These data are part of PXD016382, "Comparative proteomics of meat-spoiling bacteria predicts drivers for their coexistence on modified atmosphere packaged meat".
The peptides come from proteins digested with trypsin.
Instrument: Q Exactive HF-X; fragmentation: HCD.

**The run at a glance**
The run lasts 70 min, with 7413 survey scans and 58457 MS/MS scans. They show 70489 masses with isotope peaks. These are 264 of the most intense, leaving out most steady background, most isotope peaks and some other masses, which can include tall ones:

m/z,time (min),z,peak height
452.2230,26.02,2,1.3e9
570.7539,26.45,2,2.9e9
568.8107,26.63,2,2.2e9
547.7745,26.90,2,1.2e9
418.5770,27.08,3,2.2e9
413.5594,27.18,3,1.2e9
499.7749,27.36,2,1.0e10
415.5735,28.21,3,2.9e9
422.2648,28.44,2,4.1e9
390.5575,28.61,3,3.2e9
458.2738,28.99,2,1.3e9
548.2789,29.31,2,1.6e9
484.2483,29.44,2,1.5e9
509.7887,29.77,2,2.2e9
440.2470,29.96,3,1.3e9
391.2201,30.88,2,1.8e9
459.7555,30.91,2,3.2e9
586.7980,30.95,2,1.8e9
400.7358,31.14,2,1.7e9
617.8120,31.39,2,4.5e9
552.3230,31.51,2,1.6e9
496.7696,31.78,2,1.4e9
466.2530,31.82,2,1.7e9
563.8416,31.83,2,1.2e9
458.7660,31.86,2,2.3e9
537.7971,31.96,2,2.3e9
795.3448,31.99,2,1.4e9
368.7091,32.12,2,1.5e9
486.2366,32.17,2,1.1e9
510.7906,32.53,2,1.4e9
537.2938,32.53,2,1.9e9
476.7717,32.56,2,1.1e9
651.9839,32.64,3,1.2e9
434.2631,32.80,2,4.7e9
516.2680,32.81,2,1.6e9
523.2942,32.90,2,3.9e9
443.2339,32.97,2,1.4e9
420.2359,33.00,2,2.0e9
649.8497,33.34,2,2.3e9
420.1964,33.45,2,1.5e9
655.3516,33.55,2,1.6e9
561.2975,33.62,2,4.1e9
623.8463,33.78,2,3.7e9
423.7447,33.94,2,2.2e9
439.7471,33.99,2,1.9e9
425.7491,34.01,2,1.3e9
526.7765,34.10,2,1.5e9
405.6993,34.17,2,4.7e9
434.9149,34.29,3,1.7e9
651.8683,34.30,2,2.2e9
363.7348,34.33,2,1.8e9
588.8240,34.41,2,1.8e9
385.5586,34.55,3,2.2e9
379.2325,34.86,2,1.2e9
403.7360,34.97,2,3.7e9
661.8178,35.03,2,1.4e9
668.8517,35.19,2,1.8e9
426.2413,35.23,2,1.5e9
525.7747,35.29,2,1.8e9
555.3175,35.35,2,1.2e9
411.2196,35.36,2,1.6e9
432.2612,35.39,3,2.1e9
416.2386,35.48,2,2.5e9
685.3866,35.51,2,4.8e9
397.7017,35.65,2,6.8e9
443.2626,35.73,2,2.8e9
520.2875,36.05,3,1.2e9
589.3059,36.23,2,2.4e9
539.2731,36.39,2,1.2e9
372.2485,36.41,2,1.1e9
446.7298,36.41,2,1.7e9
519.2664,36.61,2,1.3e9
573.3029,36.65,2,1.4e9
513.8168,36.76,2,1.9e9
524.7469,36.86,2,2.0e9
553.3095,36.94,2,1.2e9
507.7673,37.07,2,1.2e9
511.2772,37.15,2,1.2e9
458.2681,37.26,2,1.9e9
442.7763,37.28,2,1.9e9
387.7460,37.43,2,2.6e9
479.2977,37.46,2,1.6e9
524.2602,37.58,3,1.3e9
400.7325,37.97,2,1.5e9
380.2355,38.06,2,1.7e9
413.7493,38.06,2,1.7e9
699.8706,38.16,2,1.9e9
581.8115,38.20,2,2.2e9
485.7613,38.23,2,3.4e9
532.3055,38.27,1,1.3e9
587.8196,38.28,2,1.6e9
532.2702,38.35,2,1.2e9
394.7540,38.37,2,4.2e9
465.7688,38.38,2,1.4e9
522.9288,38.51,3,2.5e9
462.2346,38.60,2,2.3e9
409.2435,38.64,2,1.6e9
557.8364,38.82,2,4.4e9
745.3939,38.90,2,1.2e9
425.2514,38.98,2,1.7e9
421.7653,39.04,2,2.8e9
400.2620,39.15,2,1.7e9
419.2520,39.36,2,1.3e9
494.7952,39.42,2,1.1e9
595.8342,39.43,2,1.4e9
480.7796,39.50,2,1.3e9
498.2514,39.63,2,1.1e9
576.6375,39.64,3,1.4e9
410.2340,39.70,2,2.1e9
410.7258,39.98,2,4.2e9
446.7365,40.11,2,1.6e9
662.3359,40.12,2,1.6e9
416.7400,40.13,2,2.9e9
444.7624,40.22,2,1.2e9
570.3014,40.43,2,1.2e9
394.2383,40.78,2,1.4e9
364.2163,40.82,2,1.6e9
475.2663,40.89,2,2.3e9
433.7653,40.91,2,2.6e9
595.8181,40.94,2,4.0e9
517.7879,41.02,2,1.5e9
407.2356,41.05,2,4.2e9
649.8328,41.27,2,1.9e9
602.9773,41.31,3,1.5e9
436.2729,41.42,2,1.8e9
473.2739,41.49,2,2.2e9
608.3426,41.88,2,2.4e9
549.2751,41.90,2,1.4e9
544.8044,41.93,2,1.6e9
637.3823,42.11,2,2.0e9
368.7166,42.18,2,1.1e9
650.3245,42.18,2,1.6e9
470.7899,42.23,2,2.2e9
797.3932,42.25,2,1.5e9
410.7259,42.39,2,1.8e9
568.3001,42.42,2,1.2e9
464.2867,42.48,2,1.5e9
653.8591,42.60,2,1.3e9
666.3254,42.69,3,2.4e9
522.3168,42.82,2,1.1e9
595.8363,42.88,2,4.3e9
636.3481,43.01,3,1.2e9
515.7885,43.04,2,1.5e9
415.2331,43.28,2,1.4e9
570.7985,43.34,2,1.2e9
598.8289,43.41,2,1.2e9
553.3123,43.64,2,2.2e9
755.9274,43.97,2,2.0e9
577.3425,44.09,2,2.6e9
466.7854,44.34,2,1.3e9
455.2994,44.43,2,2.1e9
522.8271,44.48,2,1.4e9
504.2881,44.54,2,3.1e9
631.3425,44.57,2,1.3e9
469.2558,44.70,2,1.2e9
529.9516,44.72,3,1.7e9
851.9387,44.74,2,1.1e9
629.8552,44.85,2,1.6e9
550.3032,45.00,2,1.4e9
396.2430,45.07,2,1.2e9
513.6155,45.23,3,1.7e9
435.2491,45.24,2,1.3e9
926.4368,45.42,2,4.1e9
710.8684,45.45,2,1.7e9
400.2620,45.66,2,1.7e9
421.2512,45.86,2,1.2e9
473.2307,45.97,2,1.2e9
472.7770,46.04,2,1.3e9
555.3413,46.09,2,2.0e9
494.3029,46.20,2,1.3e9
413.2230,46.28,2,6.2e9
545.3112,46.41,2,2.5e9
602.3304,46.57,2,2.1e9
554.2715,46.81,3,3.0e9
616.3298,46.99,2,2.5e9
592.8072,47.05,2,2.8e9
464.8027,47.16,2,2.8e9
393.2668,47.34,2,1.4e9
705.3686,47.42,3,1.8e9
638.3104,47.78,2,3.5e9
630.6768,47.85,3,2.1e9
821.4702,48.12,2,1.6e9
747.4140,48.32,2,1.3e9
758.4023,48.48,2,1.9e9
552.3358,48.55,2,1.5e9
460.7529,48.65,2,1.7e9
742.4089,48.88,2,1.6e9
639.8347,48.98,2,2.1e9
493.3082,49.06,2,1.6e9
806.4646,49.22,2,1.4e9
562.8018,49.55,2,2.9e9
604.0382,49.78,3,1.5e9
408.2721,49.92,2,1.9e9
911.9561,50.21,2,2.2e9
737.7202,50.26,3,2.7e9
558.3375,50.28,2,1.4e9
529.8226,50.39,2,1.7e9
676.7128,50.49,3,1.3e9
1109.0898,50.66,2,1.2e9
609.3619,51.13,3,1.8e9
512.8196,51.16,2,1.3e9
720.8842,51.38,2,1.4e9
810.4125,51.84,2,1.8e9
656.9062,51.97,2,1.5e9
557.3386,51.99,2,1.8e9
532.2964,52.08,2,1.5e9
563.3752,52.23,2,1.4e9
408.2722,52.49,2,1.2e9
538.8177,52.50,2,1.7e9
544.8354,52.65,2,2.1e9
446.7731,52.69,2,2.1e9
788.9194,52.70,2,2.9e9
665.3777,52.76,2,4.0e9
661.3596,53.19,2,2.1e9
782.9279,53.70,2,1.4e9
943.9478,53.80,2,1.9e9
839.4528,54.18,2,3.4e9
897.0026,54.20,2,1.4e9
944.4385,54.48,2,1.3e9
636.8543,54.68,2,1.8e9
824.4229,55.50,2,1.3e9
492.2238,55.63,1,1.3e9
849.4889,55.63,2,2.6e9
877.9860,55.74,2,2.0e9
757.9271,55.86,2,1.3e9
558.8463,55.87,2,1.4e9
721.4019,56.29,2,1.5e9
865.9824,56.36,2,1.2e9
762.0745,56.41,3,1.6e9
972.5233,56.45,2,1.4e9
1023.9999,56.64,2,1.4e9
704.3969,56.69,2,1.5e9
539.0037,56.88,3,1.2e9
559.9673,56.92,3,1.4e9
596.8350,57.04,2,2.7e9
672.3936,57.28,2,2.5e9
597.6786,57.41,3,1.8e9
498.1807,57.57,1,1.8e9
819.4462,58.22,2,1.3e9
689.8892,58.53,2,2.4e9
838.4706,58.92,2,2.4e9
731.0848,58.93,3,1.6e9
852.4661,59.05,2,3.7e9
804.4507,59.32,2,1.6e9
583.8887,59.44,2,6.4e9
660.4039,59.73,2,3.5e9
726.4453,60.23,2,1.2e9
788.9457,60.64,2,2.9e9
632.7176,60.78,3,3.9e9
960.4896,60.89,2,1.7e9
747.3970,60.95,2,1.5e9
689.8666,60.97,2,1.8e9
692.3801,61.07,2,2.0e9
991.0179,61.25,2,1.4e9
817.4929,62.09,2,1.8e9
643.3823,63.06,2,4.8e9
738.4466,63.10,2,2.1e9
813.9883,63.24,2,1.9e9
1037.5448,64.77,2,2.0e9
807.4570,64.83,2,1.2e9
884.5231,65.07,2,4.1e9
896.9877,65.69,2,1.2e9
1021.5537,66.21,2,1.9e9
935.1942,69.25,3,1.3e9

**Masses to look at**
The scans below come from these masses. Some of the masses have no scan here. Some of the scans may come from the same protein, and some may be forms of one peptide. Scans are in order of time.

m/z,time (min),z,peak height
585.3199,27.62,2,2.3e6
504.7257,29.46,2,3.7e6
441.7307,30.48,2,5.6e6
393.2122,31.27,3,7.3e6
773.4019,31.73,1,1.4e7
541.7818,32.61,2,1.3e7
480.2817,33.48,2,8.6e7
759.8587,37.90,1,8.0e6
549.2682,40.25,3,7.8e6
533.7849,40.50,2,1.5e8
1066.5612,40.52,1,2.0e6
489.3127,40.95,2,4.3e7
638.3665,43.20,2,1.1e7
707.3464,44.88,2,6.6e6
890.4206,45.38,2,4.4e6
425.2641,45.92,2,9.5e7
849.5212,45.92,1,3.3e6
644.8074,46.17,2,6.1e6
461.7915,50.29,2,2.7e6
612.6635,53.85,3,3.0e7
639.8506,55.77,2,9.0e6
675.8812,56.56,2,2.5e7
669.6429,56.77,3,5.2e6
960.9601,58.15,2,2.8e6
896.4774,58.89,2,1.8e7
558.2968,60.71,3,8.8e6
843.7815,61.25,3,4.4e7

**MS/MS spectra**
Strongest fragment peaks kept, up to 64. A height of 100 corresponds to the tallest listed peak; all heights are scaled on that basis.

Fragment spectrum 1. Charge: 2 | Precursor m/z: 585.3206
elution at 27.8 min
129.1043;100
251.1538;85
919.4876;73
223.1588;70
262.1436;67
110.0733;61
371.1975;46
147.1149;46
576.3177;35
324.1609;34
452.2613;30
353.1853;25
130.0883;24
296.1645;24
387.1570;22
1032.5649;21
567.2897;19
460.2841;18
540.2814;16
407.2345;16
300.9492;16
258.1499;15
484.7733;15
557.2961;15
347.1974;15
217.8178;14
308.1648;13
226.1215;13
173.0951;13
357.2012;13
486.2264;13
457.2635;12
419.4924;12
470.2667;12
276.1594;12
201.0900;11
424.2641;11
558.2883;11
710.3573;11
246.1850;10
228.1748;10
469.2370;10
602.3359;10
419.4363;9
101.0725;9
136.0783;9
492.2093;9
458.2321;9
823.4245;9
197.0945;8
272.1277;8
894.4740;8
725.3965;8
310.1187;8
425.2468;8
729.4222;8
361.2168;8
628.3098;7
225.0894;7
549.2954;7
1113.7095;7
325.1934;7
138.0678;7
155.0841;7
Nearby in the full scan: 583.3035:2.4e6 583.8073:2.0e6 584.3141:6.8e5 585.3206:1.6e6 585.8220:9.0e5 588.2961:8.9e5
Assignment: HLTQTELAEK (99%)
Protein: Predicted transcriptional regulator (BTBSAS_20280, A0A1D2KE12)
Labelled peaks:
immonium Q 101.0725
immonium H 110.0733
y1-H2O 129.1043
y1-NH3 130.0883
y1 147.1149
a2 223.1588
b2 251.1538
y2-H2O 258.1499
y2 276.1594
y3 347.1974
y4 460.2841
parent-H2O++ 576.3177
b6 710.3573
b8 894.4740
y8 919.4876
y9 1032.5649

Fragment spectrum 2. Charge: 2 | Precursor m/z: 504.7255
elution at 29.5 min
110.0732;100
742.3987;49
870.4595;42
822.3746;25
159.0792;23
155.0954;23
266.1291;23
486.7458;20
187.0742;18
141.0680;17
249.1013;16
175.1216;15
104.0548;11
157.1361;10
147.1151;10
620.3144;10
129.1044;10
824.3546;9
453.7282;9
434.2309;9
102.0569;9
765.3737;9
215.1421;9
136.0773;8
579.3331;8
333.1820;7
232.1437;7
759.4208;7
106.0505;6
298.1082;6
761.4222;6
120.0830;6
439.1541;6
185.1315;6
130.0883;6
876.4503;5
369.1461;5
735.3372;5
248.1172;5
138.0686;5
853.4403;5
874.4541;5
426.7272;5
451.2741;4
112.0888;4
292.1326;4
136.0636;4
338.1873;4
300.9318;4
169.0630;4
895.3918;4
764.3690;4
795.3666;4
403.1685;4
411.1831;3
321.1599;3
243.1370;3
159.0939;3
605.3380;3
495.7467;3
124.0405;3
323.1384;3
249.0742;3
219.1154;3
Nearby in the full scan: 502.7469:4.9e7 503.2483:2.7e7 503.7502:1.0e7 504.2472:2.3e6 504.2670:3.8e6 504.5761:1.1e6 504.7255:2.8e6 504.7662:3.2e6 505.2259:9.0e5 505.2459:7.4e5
Assignment: GESDWTGEK (99%)
Protein: LysR family transcriptional regulator (ccpC, A0A1D2JZU7)
Labelled peaks:
immonium E 102.0569
y1-H2O 129.1044
y1-NH3 130.0883
y1 147.1151
a2 159.0792
immonium W 159.0939
b2-H2O 169.0630
b2 187.0742
y3 333.1820
y4 434.2309
y5 620.3144
y6 735.3372
y7 822.3746

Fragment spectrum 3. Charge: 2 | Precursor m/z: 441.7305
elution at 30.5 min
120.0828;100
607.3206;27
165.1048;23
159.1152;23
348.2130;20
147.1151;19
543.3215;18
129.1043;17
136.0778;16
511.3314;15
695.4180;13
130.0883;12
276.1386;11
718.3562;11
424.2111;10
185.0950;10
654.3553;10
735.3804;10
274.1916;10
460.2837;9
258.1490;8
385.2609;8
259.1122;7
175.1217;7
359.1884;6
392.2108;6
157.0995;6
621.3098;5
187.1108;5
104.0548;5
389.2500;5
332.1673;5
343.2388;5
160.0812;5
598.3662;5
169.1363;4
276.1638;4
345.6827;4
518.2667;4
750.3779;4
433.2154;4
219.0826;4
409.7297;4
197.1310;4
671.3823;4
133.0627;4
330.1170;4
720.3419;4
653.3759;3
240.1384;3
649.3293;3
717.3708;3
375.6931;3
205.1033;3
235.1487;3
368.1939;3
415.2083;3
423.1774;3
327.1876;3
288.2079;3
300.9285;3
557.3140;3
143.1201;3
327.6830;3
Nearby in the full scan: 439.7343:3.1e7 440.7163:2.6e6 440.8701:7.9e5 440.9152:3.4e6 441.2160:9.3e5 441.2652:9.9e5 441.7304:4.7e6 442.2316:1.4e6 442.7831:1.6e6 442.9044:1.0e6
Assignment: FQM[+15.9949]ALEK (98%)
Protein: Putative tetratricopeptide repeat family protein (YrrB) (BTBSAS_110055, A0A2X0QDH7)
Labelled peaks:
immonium M 104.0548
immonium F 120.0828
y1-H2O 129.1043
y1-NH3 130.0883
y1 147.1151
M[+15.9949]A internal 219.0826
y2-H2O 258.1490
b2-NH3 259.1122
b2 276.1386
M[+15.9949]AL internal 332.1673
y6-H2O++ 359.1884
y6++ 368.1939
y3 389.2500
parent-CH4SO++ 409.7297
b3 423.1774
parent-NH3++ 433.2154
y4 460.2837
y5-CH4SO 543.3215
y5 607.3206
y6-CH4SO 671.3823
y6-H2O 717.3708
y6-NH3 718.3562
y6 735.3804

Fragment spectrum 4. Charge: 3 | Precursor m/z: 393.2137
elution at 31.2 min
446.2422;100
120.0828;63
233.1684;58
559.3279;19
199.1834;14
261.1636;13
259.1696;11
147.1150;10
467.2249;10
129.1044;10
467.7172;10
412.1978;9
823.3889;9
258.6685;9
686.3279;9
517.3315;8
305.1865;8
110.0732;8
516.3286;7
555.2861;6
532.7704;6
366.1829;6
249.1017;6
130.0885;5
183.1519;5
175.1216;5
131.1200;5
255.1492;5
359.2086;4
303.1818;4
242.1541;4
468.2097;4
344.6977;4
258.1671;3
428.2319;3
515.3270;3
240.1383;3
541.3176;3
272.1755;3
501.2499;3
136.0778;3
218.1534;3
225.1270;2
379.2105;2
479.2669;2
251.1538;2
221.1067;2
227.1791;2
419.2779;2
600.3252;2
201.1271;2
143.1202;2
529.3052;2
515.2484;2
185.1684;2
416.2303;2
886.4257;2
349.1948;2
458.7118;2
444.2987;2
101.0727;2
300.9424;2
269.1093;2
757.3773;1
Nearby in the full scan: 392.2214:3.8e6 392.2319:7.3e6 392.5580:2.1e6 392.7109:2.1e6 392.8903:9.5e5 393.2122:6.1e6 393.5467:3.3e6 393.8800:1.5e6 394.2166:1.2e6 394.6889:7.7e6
Assignment: ILQHMSYSAK (99%)
Protein: Lipid II flippase (murJ, A0A1D2LHK4)
Labelled peaks:
immonium Q 101.0727
immonium H 110.0732
y1-H2O 129.1044
y1-NH3 130.0885
immonium Y 136.0778
y1 147.1150
a2 199.1834
y2-NH3 201.1271
y2 218.1534
b2 227.1791
y3 305.1865
y7++ 412.1978
y8-H2O++ 467.2249
y8-NH3++ 467.7172
y9++ 532.7704
y5 555.2861
y6 686.3279
y7 823.3889

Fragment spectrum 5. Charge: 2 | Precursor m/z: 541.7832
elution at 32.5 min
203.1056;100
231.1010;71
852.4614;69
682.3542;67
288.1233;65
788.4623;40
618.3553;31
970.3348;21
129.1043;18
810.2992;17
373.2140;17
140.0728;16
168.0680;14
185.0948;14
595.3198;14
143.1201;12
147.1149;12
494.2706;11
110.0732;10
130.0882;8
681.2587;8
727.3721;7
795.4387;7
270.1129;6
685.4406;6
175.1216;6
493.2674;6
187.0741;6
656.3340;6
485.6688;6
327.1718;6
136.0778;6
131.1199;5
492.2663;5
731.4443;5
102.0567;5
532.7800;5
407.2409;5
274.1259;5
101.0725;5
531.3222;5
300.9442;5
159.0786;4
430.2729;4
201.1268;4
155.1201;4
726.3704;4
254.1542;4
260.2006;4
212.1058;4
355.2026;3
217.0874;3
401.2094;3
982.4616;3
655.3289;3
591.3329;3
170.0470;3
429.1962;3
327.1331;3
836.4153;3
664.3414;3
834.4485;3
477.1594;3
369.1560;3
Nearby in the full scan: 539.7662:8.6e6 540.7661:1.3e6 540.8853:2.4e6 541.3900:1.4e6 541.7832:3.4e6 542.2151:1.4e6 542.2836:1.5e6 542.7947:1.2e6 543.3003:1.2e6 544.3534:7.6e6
Assignment: TEGISTSM[+15.9949]IK (99%)
Protein: Glycerol-3-phosphate cytidylyltransferase (tagD, A0A1D2L505)
Labelled peaks:
immonium E 102.0567
y1-H2O 129.1043
y1-NH3 130.0882
y1 147.1149
EG-CO internal 159.0786
EG internal 187.0741
IS internal 201.1268
a2 203.1056
b2 231.1010
y2 260.2006
b3-H2O 270.1129
b3 288.1233
a4 373.2140
b4 401.2094
y3 407.2409
y4-CH4SO 430.2729
y4 494.2706
y5-CH4SO 531.3222
parent-H2O++ 532.7800
y5 595.3198
y6-CH4SO 618.3553
y6-H2O 664.3414
y6 682.3542
y7-CH4SO 731.4443
y8-CH4SO 788.4623
y7 795.4387
y8-H2O 834.4485
y8 852.4614

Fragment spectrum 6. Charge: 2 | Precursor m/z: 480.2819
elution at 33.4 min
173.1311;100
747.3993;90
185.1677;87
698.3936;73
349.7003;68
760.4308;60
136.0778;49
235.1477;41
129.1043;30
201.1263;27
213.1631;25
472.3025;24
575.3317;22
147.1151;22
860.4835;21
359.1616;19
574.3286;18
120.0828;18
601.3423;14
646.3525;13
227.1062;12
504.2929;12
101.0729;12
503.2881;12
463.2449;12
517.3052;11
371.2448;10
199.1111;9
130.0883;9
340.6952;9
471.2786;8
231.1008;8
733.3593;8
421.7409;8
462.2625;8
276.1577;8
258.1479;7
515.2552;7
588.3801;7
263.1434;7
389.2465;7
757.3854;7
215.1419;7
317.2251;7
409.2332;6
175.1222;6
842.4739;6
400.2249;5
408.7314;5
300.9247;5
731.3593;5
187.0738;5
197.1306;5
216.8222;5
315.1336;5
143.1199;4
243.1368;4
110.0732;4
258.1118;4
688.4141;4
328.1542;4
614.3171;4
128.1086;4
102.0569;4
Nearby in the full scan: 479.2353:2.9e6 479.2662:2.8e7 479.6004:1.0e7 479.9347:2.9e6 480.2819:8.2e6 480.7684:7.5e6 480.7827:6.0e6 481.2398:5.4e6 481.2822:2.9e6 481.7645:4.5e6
Assignment: VLTEQIEK (99%)
Protein: Putative tetratricopeptide repeat family protein (YrrB) (BTBSAS_110055, A0A2X0QDH7)
Labelled peaks:
immonium Q 101.0729
immonium E 102.0569
y1-H2O 129.1043
y1-NH3 130.0883
y1 147.1151
a2 185.1677
b2 213.1631
y2-H2O 258.1479
y2 276.1577
TEQ internal 359.1616
y3 389.2465
y7-H2O++ 421.7409
parent-H2O++ 471.2786
y4 517.3052
y5 646.3525
y6 747.3993
y7-H2O 842.4739
y7 860.4835

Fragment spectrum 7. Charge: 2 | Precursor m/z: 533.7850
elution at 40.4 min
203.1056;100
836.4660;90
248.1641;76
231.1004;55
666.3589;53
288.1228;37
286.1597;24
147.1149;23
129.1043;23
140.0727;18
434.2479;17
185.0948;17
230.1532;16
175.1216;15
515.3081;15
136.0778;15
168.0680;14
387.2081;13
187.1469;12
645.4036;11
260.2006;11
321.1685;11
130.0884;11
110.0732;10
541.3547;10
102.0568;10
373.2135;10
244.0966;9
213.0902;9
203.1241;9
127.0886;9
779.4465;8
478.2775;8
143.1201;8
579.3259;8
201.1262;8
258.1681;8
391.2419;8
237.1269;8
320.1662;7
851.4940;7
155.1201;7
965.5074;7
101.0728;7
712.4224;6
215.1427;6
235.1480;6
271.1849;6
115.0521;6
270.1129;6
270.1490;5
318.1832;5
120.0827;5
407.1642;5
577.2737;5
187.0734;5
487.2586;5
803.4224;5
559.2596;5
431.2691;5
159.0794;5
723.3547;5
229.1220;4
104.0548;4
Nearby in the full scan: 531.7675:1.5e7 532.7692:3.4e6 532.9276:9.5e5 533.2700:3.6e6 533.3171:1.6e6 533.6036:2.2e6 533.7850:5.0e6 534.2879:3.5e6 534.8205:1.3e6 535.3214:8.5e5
Compared with scan 5, the neutral mass is about 16.00 Da lighter. The peaks in common include scan 5's b2, b3, y1 and y2. Moved by the same mass: that scan's y3 to 391.2419, y4 to 478.2775, y5 to 579.3259, y6 to 666.3589, y7 to 779.4465.
Assignment: TEGISTSMIK (99%)
Protein: Glycerol-3-phosphate cytidylyltransferase (tagD, A0A1D2L505)
Labelled peaks:
immonium E 102.0568
immonium M 104.0548
y1-H2O 129.1043
y1-NH3 130.0884
y1 147.1149
EG-CO internal 159.0794
EG internal 187.0734
IS internal 201.1262
a2 203.1056
b2-H2O 213.0902
b2 231.1004
y2 260.2006
b3-H2O 270.1129
b3 288.1228
y3 391.2419
STSM internal 407.1642
y4 478.2775
y5 579.3259
y6 666.3589
y7 779.4465
y8 836.4660
y9 965.5074

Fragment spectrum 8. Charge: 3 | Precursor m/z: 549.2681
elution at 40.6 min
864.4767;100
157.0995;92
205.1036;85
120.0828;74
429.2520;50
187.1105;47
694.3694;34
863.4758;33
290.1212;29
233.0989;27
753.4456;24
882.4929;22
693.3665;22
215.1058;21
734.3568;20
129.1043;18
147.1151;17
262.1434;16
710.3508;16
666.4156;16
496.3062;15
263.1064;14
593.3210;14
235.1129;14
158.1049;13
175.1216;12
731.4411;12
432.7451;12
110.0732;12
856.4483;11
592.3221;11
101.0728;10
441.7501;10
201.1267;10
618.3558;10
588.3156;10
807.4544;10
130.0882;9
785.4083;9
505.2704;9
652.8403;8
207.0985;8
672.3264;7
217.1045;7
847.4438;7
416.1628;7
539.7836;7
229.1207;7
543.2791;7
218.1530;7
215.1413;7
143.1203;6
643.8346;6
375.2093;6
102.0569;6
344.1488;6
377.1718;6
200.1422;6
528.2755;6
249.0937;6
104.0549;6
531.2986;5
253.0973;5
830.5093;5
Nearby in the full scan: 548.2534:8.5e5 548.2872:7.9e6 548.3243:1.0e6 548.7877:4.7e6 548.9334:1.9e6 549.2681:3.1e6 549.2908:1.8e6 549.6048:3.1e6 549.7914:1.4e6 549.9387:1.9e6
Assignment: M[+15.9949]TDLNAQALEHMQK (90%)
Protein: Putative tetratricopeptide repeat family protein (YrrB) (BTBSAS_110055, A0A2X0QDH7)
Labelled peaks:
immonium Q 101.0728
immonium E 102.0569
immonium M 104.0549
immonium H 110.0732
y1-H2O 129.1043
y1-NH3 130.0882
y1 147.1151
b2 249.0937
y9++ 528.2755
y4 543.2791
y5 672.3264
y6 785.4083
y7 856.4483
Another precursor seems to contribute: TMGLTYPGGAK, charge 2, m/z 548.29; its peaks: y2 218.1530, b2 233.0989, b3 290.1212, y5 429.2520, y6 592.3221, y7 693.3665, y9 863.4758

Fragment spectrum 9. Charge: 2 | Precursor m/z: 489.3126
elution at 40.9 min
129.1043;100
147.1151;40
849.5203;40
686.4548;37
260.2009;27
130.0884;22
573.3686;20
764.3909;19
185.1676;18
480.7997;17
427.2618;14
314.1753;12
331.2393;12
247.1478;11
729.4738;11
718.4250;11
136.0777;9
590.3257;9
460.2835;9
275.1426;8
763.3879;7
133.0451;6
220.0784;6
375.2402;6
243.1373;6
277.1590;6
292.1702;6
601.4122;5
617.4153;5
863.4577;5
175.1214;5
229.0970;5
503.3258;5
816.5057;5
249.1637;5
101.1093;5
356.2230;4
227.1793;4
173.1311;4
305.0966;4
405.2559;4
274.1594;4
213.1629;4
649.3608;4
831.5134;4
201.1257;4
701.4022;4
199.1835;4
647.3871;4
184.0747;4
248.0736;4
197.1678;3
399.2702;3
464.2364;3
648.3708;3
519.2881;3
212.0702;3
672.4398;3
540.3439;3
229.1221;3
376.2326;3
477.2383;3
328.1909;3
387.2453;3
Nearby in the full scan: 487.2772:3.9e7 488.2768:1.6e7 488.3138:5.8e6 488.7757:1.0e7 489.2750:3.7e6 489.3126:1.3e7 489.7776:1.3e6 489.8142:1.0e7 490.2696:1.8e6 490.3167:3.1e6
Assignment: KYILEAIK (90%) or KYILEALK (5%)
Protein: Glycerol-3-phosphate cytidylyltransferase (tagD, A0A1D2L505)
Labelled peaks under the best match:
a1 101.1093
y1-H2O 129.1043
y1-NH3 130.0884
immonium Y 136.0777
y1 147.1151
IL-CO internal 199.1835
IL internal 227.1793
LE internal 243.1373
YI-CO internal 249.1637
y2 260.2009
b2-H2O 274.1594
b2-NH3 275.1426
YI internal 277.1590
b2 292.1702
LEA internal 314.1753
y3 331.2393
ILE internal 356.2230
b3-H2O 387.2453
b3 405.2559
ILEA internal 427.2618
y4 460.2835
parent-NH3++ 480.7997
YILE internal 519.2881
y5 573.3686
b5 647.3871
y6 686.4548
b6-NH3 701.4022
b6 718.4250
b7 831.5134
y7 849.5203

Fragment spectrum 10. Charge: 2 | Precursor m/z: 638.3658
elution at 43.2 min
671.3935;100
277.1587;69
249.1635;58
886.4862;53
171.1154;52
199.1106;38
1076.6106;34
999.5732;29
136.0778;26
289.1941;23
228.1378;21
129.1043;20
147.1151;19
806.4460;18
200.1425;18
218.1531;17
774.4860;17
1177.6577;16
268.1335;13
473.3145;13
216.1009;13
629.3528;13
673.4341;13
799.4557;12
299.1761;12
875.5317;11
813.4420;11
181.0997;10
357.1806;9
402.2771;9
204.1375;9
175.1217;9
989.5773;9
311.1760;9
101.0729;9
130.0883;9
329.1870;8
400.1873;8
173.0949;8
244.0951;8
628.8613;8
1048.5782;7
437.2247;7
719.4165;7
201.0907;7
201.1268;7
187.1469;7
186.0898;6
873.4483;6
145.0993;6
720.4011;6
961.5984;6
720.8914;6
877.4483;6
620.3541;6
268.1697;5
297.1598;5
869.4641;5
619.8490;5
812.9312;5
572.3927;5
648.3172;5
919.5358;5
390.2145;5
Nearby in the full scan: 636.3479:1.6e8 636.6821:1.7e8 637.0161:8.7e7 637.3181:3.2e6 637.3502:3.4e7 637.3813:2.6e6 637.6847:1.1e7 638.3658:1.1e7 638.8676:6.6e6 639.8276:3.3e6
Assignment: LYISQPALSQR (99%)
Protein: LysR family transcriptional regulator (ccpC, A0A1D2JZU7)
Labelled peaks:
immonium Q 101.0729
immonium Y 136.0778
y1 175.1217
a2 249.1635
b2 277.1587
QPA internal 297.1598
ISQ-H2O internal 311.1760
ISQ internal 329.1870
y3 390.2145
y6 671.3935
y7 799.4557
y8-NH3 869.4641
y8 886.4862
y9 999.5732
Another precursor seems to contribute: LNELSSTGVLSR, charge 2, m/z 638.36; its peaks: b2 228.1378, b3 357.1806, y7 719.4165, y8 806.4460, y9 919.5358, y10 1048.5782

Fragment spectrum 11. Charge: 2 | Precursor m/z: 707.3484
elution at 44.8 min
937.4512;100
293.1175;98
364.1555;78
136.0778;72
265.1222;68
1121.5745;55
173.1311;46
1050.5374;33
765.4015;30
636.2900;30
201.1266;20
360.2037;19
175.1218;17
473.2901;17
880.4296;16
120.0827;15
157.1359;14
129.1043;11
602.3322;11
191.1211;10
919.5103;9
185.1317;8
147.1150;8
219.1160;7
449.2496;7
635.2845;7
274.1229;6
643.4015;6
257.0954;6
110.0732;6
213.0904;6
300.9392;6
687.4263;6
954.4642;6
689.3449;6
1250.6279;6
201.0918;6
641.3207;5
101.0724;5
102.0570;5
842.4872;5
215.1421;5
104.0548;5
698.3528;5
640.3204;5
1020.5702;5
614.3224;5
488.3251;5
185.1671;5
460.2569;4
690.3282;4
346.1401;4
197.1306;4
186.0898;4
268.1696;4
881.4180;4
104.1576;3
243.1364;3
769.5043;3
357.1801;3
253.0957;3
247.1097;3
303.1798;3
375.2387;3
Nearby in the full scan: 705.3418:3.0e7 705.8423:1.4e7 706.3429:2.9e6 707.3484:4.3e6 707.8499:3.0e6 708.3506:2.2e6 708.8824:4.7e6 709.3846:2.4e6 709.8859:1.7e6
Assignment: YEALGDYEIGQR (99%)
Protein: Lipid II flippase (murJ, A0A1D2LHK4)
Labelled peaks:
immonium Q 101.0724
immonium E 102.0570
immonium Y 136.0778
AL-CO internal 157.1359
y1 175.1218
AL internal 185.1317
GQ internal 186.0898
EA internal 201.0918
EI-CO internal 215.1421
EI internal 243.1364
a2 265.1222
b2 293.1175
y2 303.1798
ALGD internal 357.1801
y3 360.2037
b3 364.1555
y4 473.2901
y5 602.3322
y6 765.4015
y7 880.4296
y8 937.4512
y9 1050.5374
y10 1121.5745
y11 1250.6279

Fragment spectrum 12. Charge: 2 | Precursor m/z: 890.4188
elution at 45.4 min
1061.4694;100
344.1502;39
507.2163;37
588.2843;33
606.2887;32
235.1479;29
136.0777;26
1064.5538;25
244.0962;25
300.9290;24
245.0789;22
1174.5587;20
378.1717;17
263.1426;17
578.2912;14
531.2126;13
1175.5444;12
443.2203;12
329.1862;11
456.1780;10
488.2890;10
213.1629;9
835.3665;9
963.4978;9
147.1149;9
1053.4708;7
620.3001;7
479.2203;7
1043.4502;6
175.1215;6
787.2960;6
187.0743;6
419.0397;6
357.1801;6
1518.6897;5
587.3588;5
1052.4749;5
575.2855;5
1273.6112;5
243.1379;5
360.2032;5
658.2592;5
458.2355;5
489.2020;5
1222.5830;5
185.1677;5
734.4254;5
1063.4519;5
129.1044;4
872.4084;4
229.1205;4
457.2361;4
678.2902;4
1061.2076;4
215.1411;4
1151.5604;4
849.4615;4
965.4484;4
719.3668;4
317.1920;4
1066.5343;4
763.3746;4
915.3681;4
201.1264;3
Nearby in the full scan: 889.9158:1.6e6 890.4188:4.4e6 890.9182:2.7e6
Assignment: YVDEVIPENDW[+15.9949]EQK (60%)
Protein: Glycerol-3-phosphate cytidylyltransferase (tagD, A0A1D2L505), if the peptide is right
Labelled peaks:
y1-H2O 129.1044
immonium Y 136.0777
y1 147.1149
VI-CO internal 185.1677
EV-CO internal 201.1264
VI internal 213.1629
EV internal 229.1205
a2 235.1479
EN internal 244.0962
DE internal 245.0789
b2 263.1426
VDE internal 344.1502
b3 378.1717
VDEV internal 443.2203
PEND internal 456.1780
DEVI internal 457.2361
a4 479.2203
b4-H2O 489.2020
b4 507.2163
a5 578.2912
y4-H2O 588.2843
b5 606.2887
PENDW[+15.9949] internal 658.2592
b6 719.3668
PENDW[+15.9949]E internal 787.2960
y6 835.3665
y8-H2O 1043.4502
y8 1061.4694
y9 1174.5587
y10 1273.6112

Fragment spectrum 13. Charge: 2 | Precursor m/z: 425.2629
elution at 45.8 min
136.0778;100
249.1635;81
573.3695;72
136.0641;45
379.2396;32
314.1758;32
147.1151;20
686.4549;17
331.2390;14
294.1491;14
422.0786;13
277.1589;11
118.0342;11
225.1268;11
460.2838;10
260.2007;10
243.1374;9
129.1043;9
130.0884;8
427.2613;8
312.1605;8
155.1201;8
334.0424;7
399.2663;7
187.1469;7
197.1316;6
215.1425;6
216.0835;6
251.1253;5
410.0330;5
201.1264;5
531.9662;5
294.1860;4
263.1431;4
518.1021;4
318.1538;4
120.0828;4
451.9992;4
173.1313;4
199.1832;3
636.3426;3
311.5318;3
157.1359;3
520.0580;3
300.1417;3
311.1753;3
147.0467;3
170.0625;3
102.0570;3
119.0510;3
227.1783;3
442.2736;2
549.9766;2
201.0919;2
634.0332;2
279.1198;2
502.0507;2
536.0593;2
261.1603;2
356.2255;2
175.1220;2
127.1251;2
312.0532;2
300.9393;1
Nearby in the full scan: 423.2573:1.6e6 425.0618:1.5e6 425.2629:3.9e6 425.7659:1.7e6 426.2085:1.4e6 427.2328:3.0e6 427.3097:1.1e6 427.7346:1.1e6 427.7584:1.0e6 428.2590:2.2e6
Against scan 9, the neutral mass is about 128.10 Da lighter. The peaks in common include scan 9's y1, y2, y3, y4, y5 and y6. Shifted by that mass: that scan's b3 to 277.1589 (b2 here).
Assignment: YILEAIK (90%) or YILEALK (5%)
Protein: Glycerol-3-phosphate cytidylyltransferase (tagD, A0A1D2L505)
Labelled peaks under the best match:
immonium E 102.0570
y1-H2O 129.1043
y1-NH3 130.0884
immonium Y 136.0778
y1 147.1151
IL-CO internal 199.1832
EA internal 201.0919
LE-CO internal 215.1425
LE-H2O internal 225.1268
IL internal 227.1783
LE internal 243.1374
a2 249.1635
y2 260.2007
b2 277.1589
LEA internal 314.1758
y3 331.2390
ILE internal 356.2255
ILEA internal 427.2613
y4-H2O 442.2736
y4 460.2838
y5 573.3695
y6 686.4549

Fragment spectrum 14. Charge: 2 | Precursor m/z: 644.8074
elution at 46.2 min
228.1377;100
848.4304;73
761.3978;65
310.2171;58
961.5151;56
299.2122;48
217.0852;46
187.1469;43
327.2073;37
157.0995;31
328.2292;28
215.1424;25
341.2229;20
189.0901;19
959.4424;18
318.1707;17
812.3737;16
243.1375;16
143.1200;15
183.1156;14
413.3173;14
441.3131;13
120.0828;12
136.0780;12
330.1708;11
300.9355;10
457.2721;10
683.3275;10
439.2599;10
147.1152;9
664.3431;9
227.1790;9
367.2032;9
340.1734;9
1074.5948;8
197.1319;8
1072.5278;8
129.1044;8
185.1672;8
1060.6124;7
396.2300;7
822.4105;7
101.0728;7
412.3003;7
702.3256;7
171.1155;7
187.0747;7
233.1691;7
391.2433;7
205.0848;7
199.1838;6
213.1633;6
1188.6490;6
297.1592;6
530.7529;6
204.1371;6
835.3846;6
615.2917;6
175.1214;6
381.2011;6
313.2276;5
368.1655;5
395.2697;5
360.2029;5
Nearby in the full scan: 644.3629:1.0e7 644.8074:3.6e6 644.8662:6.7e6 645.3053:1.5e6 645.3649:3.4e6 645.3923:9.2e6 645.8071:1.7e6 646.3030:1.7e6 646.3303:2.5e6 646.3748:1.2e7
Assignment: SELFEANMYGK (99%)
Protein: Predicted transcriptional regulator (BTBSAS_20280, A0A1D2KE12)
Labelled peaks:
immonium F 120.0828
y1-H2O 129.1044
immonium Y 136.0780
y1 147.1152
a2 189.0901
y2 204.1371
b2 217.0852
b3 330.1708
y3 367.2032
y6 683.3275
y7 812.3737
y8 959.4424
y9 1072.5278
Another precursor seems to contribute: VGAVISPGSEMLK, charge 2, m/z 644.36; its peaks: b2 157.0995, b3 228.1377, b4 327.2073, y3 391.2433, y6 664.3431, y7 761.3978, y8 848.4304, y9 961.5151, y12 1188.6490

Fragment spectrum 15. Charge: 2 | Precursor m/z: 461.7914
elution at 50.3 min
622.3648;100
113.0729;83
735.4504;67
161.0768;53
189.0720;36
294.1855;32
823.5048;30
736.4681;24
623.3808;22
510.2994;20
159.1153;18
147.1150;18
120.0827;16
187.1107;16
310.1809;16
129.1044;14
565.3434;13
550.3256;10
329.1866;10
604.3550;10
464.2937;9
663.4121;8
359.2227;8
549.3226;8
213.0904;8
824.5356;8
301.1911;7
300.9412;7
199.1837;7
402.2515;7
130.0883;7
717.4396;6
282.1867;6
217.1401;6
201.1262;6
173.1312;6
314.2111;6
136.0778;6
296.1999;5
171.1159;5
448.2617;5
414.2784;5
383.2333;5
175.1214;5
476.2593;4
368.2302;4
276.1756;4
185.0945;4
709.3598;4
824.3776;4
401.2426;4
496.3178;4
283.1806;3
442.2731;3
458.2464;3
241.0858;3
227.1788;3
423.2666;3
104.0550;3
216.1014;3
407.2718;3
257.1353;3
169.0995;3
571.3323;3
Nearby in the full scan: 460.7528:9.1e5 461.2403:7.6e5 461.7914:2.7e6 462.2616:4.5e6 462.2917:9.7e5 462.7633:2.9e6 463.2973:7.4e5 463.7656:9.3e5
Assignment: VSLISIYK (99%)
Protein: Lipid II flippase (murJ, A0A1D2LHK4)
Labelled peaks:
y1-H2O 129.1044
y1-NH3 130.0883
immonium Y 136.0778
y1 147.1150
a2 159.1153
b2-H2O 169.0995
b2 187.1107
b3-H2O 282.1867
SLI-H2O internal 296.1999
y2 310.1809
SLI internal 314.2111
SLIS internal 401.2426
y3 423.2666
y4 510.2994
y5 623.3808
y6 736.4681
y7 823.5048

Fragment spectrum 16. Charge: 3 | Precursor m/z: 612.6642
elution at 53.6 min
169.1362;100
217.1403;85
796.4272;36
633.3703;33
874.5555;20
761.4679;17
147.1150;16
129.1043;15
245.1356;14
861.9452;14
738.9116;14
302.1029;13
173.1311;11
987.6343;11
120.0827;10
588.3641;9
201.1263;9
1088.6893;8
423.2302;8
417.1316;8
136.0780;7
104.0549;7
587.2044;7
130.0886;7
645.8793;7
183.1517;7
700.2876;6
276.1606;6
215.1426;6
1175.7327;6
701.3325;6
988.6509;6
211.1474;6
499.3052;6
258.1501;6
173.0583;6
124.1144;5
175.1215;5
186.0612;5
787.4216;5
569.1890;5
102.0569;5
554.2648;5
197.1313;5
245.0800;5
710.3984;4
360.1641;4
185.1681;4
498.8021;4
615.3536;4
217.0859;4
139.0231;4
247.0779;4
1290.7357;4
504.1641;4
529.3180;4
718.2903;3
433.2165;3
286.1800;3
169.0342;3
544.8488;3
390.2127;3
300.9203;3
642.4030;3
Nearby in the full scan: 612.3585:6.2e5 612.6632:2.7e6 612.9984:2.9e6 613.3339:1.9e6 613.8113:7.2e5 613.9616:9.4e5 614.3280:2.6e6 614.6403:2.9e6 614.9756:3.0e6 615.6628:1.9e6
Assignment: LMN[+0.9840]GEDSTIIKPLFEK (99%)
Protein: Putative tetratricopeptide repeat family protein (YrrB) (BTBSAS_110055, A0A2X0QDH7)
Labelled peaks:
immonium E 102.0569
immonium M 104.0549
immonium F 120.0827
y1-H2O 129.1043
y1-NH3 130.0886
y1 147.1150
N[+0.9840]G internal 173.0583
PL-CO internal 183.1517
TI-H2O internal 197.1313
PL internal 211.1474
TI internal 215.1426
ED-CO internal 217.0859
a2 217.1403
ED internal 245.0800
b2 245.1356
MN[+0.9840] internal 247.0779
y2-H2O 258.1501
y2 276.1606
N[+0.9840]GE internal 302.1029
b3 360.1641
N[+0.9840]GED internal 417.1316
y3 423.2302
y9++ 544.8488
y10++ 588.3641
y5-H2O 615.3536
y5 633.3703
y11++ 645.8793
y12++ 710.3984
y13++ 738.9116
y6 761.4679
y14-H2O++ 787.4216
y14++ 796.4272
y15++ 861.9452
y7 874.5555
y8 987.6343
y9 1088.6893

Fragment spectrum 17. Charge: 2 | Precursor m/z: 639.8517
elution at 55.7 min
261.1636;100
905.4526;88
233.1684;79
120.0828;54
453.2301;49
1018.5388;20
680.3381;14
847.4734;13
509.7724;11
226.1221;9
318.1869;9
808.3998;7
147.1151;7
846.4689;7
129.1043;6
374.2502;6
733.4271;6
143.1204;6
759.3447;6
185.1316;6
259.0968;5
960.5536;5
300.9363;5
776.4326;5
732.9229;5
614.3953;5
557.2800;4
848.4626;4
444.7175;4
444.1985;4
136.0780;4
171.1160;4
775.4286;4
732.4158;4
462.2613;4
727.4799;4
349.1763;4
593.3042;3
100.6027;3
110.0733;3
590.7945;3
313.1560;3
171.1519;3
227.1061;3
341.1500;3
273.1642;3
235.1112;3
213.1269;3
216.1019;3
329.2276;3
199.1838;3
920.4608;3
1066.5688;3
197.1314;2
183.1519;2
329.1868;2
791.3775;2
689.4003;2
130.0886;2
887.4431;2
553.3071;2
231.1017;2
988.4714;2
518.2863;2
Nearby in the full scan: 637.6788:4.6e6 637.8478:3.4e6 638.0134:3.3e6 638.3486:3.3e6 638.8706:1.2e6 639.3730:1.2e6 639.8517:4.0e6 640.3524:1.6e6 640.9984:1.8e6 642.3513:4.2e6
Assignment: FLLPQSMLSDK (99%)
Protein: Predicted transcriptional regulator (BTBSAS_20280, A0A1D2KE12)
Labelled peaks:
immonium F 120.0828
y1-H2O 129.1043
y1-NH3 130.0886
y1 147.1151
QS internal 216.1019
PQ internal 226.1221
a2 233.1684
b2 261.1636
PQS internal 313.1560
y3 349.1763
b3 374.2502
PQSM internal 444.1985
y8-NH3++ 444.7175
y8++ 453.2301
y4 462.2613
y9++ 509.7724
PQSML internal 557.2800
y5 593.3042
y6 680.3381
y7-NH3 791.3775
y7 808.3998
y8-H2O 887.4431
y8 905.4526
y9 1018.5388

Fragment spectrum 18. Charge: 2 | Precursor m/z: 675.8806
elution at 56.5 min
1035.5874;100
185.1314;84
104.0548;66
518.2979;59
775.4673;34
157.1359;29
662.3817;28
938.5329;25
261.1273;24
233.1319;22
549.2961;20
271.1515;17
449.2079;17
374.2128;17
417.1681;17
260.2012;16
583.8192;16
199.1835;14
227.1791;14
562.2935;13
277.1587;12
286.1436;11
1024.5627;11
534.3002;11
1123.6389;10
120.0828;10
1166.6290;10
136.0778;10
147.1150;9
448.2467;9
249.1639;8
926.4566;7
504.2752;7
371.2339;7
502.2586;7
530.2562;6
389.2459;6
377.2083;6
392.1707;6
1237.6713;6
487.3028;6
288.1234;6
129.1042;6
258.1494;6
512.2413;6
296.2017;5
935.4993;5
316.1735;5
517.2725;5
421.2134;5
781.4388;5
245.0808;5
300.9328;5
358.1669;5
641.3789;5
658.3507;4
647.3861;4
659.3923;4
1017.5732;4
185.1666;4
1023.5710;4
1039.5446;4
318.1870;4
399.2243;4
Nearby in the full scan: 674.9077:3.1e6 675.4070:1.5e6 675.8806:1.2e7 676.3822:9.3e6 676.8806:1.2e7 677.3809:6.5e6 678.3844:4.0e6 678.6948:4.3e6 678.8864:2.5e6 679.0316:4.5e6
Assignment: LAMPYLLTATEK (99%)
Protein: Putative tetratricopeptide repeat family protein (YrrB) (BTBSAS_110055, A0A2X0QDH7)
Labelled peaks:
immonium M 104.0548
y1-H2O 129.1042
immonium Y 136.0778
y1 147.1150
a2 157.1359
b2 185.1314
LL-CO internal 199.1835
LL internal 227.1791
PY-CO internal 233.1319
YL-CO internal 249.1639
y2-H2O 258.1494
PY internal 261.1273
YL internal 277.1587
b3 316.1735
PYL internal 374.2128
y3 377.2083
MPY internal 392.1707
y4 448.2467
y9++ 518.2979
y5 549.2961
y10++ 583.8192
y6 662.3817
y7 775.4673
y8 938.5329
y9-H2O 1017.5732
y9 1035.5874
y10 1166.6290
y11 1237.6713

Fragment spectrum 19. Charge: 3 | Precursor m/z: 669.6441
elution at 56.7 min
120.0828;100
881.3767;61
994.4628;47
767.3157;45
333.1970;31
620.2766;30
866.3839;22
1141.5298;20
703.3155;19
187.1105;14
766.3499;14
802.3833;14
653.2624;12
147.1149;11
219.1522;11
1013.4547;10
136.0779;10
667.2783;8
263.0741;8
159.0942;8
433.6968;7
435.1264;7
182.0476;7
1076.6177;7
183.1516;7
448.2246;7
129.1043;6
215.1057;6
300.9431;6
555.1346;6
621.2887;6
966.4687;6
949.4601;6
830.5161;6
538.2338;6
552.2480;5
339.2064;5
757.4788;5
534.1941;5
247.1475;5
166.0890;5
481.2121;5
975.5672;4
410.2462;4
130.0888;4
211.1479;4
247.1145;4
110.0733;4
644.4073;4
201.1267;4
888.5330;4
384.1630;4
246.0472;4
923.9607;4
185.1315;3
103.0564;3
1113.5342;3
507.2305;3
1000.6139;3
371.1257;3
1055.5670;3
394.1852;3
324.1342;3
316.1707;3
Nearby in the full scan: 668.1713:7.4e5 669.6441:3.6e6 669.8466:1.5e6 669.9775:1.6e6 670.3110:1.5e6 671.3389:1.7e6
Assignment: DVDAHDIDIFVM[+15.9949]GDDWK (99%)
Protein: Glycerol-3-phosphate cytidylyltransferase (tagD, A0A1D2L505)
Labelled peaks:
immonium H 110.0733
immonium F 120.0828
y1-H2O 129.1043
y1-NH3 130.0888
y1 147.1149
immonium W 159.0942
a2 187.1105
b2 215.1057
FV-CO internal 219.1522
VM[+15.9949] internal 247.1145
FV internal 247.1475
y2-NH3 316.1707
DAH internal 324.1342
y2 333.1970
y6++ 384.1630
FVM[+15.9949] internal 394.1852
y7++ 433.6968
M[+15.9949]GDD internal 435.1264
y3 448.2246
HDID internal 481.2121
y8++ 507.2305
b5 538.2338
y5 620.2766
y10++ 621.2887
b6 653.2624
y6-CH4SO 703.3155
b7 766.3499
y6 767.3157
y7-CH4SO 802.3833
y7 866.3839
b8 881.3767
y8-CH4SO 949.4601
a9 966.4687
b9 994.4628
y8 1013.4547
a10 1113.5342
b10 1141.5298

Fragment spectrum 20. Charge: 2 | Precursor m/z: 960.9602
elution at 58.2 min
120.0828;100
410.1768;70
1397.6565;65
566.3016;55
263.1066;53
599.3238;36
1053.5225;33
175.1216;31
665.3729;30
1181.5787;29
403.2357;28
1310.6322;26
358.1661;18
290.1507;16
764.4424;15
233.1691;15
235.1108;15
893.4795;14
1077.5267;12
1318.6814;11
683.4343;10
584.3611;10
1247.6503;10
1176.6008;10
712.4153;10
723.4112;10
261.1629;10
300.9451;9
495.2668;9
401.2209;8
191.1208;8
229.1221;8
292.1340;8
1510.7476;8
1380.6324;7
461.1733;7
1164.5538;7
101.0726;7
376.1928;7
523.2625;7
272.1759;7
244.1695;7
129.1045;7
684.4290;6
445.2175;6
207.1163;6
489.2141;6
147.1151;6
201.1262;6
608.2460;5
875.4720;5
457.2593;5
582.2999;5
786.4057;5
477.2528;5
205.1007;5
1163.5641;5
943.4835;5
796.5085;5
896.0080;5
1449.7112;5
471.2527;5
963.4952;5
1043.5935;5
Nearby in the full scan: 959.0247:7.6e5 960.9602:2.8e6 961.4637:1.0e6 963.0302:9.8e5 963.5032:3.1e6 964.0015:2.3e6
Assignment: FDFLSEQC[+57.0215]EVVYLDR isolated at M+1 (99%)
Protein: Glycerol-3-phosphate cytidylyltransferase (tagD, A0A1D2L505)
Labelled peaks:
immonium Q 101.0726
immonium F 120.0828
y1 175.1216
LS internal 201.1262
EV internal 229.1221
FL-CO internal 233.1691
a2 235.1108
FL internal 261.1629
b2 263.1066
y2 290.1507
DFL internal 376.1928
y3 403.2357
b3 410.1768
a4 495.2668
b4 523.2625
y4 566.3016
y5 665.3729
y6 764.4424
y7-H2O 875.4720
y7 893.4795
y8 1053.5225
y9-H2O 1163.5641
y9-NH3 1164.5538
y9 1181.5787
y10 1310.6322
y11-NH3 1380.6324
y11 1397.6565
y12 1510.7476

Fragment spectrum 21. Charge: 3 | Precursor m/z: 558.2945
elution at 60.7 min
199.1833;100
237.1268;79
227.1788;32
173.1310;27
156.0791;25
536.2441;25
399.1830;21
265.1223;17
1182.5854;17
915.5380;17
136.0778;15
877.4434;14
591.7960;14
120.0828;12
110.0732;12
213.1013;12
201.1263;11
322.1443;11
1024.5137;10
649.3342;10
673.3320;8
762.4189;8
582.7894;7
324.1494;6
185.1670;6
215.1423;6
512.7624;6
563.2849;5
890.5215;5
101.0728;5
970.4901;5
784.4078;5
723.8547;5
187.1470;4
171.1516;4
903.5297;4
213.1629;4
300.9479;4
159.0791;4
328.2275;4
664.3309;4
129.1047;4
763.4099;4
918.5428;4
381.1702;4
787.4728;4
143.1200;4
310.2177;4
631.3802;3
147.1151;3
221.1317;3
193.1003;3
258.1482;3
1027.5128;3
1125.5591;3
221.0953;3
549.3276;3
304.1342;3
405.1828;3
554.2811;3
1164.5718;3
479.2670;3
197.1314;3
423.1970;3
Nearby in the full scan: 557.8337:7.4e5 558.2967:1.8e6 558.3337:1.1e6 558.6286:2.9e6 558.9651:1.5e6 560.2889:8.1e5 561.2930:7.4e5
Assignment: IITYGTFDLLHWGH (99%)
Protein: Glycerol-3-phosphate cytidylyltransferase (tagD, A0A1D2L505)
Labelled peaks:
immonium H 110.0732
immonium F 120.0828
immonium Y 136.0778
y1 156.0791
GT internal 159.0791
IT-CO internal 187.1470
YG-CO internal 193.1003
IT-H2O internal 197.1314
a2 199.1833
y2 213.1013
IT internal 215.1423
YG internal 221.0953
b2 227.1788
TY-CO internal 237.1268
TY internal 265.1223
TYG-H2O internal 304.1342
b3-H2O 310.2177
TYG internal 322.1443
HW internal 324.1494
b3 328.2275
y3-H2O 381.1702
y3 399.1830
DLLH internal 479.2670
y8++ 512.7624
y4 536.2441
y9-H2O++ 554.2811
y9++ 563.2849
y10-H2O++ 582.7894
y10++ 591.7960
y5 649.3342
y11++ 673.3320
y12++ 723.8547
y6 762.4189
y7 877.4434
y8 1024.5137
y9 1125.5591
y10-H2O 1164.5718
y10 1182.5854

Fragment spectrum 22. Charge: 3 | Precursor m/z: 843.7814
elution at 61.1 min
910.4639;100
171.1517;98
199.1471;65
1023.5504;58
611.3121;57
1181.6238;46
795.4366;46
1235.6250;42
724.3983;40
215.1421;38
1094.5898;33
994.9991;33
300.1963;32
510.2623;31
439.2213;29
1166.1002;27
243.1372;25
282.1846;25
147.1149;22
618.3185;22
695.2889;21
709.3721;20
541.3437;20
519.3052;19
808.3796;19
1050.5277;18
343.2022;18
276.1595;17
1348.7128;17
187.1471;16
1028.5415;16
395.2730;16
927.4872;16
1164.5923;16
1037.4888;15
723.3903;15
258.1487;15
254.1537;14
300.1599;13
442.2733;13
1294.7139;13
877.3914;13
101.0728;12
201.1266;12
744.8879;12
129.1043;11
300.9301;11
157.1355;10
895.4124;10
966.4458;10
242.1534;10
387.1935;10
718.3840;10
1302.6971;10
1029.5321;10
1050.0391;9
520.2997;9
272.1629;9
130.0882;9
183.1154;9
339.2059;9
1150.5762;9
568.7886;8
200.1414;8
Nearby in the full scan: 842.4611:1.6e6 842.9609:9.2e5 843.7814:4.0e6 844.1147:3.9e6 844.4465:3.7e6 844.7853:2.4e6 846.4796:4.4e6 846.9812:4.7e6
Assignment: VVTLQPEHEMALSALDAITAYEK (99%)
Protein: Putative tetratricopeptide repeat family protein (YrrB) (BTBSAS_110055, A0A2X0QDH7)
Labelled peaks:
immonium Q 101.0728
y1-H2O 129.1043
y1-NH3 130.0882
y1 147.1149
a2 171.1517
VT-H2O internal 183.1154
TL-CO internal 187.1471
b2 199.1471
VT internal 201.1266
TL internal 215.1421
LQ internal 242.1534
ALS-H2O internal 254.1537
y2-H2O 258.1487
ALS internal 272.1629
y2 276.1595
b3-H2O 282.1846
ALD internal 300.1599
b3 300.1963
LQP internal 339.2059
TLQ internal 343.2022
SALD internal 387.1935
b4-H2O 395.2730
y3 439.2213
VTLQ internal 442.2733
y4 510.2623
b5 541.3437
y5 611.3121
b11++ 618.3185
PEHEMA internal 695.2889
b13-H2O++ 709.3721
y6 724.3983
b14-H2O++ 744.8879
y7 795.4366
y8 910.4639
y18++ 994.9991
y9 1023.5504
y10 1094.5898
b10 1164.5923
y21++ 1166.1002
y11 1181.6238
b11 1235.6250
y12 1294.7139
b12 1348.7128

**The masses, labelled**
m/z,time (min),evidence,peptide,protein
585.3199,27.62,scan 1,HLTQTELAEK,Predicted transcriptional regulator (A0A1D2KE12)
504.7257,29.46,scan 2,GESDWTGEK,ccpC
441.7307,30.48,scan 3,FQM[+15.9949]ALEK,Putative tetratricopeptide repeat family protein (YrrB) (A0A2X0QDH7)
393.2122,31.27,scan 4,ILQHMSYSAK,murJ
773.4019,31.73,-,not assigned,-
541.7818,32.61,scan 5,TEGISTSM[+15.9949]IK,tagD
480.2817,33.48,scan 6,VLTEQIEK,Putative tetratricopeptide repeat family protein (YrrB) (A0A2X0QDH7)
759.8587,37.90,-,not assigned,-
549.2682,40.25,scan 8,M[+15.9949]TDLNAQALEHMQK,Putative tetratricopeptide repeat family protein (YrrB) (A0A2X0QDH7)
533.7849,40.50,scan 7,TEGISTSMIK,tagD
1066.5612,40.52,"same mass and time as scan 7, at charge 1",TEGISTSMIK,tagD
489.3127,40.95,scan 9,KYILEAIK,tagD
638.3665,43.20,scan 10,LYISQPALSQR,ccpC
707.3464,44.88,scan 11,YEALGDYEIGQR,murJ
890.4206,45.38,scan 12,YVDEVIPENDW[+15.9949]EQK (uncertain),"tagD, if the peptide is right"
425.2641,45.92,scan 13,YILEAIK,tagD
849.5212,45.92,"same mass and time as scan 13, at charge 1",YILEAIK,tagD
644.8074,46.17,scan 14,SELFEANMYGK,Predicted transcriptional regulator (A0A1D2KE12)
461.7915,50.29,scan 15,VSLISIYK,murJ
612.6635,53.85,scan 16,LMN[+0.9840]GEDSTIIKPLFEK,Putative tetratricopeptide repeat family protein (YrrB) (A0A2X0QDH7)
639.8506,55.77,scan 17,FLLPQSMLSDK,Predicted transcriptional regulator (A0A1D2KE12)
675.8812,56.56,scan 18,LAMPYLLTATEK,Putative tetratricopeptide repeat family protein (YrrB) (A0A2X0QDH7)
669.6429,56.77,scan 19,DVDAHDIDIFVM[+15.9949]GDDWK,tagD
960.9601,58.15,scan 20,FDFLSEQC[+57.0215]EVVYLDR isolated at M+1,tagD
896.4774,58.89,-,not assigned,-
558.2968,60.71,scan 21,IITYGTFDLLHWGH,tagD
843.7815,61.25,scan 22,VVTLQPEHEMALSALDAITAYEK,Putative tetratricopeptide repeat family protein (YrrB) (A0A2X0QDH7)

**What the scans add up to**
- Scans 1, 14 and 17: 3 peptides of Predicted transcriptional regulator (BTBSAS_20280, A0A1D2KE12). These scans cover residues 16-25, 115-125 and 203-213 of its 221 residues.
- Scans 2 and 10: 2 peptides of LysR family transcriptional regulator (ccpC, A0A1D2JZU7). These scans cover residues 25-35 and 148-156 of its 296 residues.
- Scans 3, 6, 8, 16, 18 and 22: 6 peptides of Putative tetratricopeptide repeat family protein (YrrB) (BTBSAS_110055, A0A2X0QDH7). These scans cover residues 1-14, 23-30, 92-98, 121-132 and 182-220 of its 220 residues.
- Scans 4, 11 and 15: 3 peptides of Lipid II flippase (murJ, A0A1D2LHK4). These scans cover residues 72-83, 240-247 and 277-286 of its 543 residues.
- Scans 5, 7, 9, 13, 19, 20 and 21: 6 peptides of Glycerol-3-phosphate cytidylyltransferase (tagD, A0A1D2L505). These scans cover residues 4-17, 56-63, 80-96 and 99-123 of its 128 residues. Scan 12 may belong here too.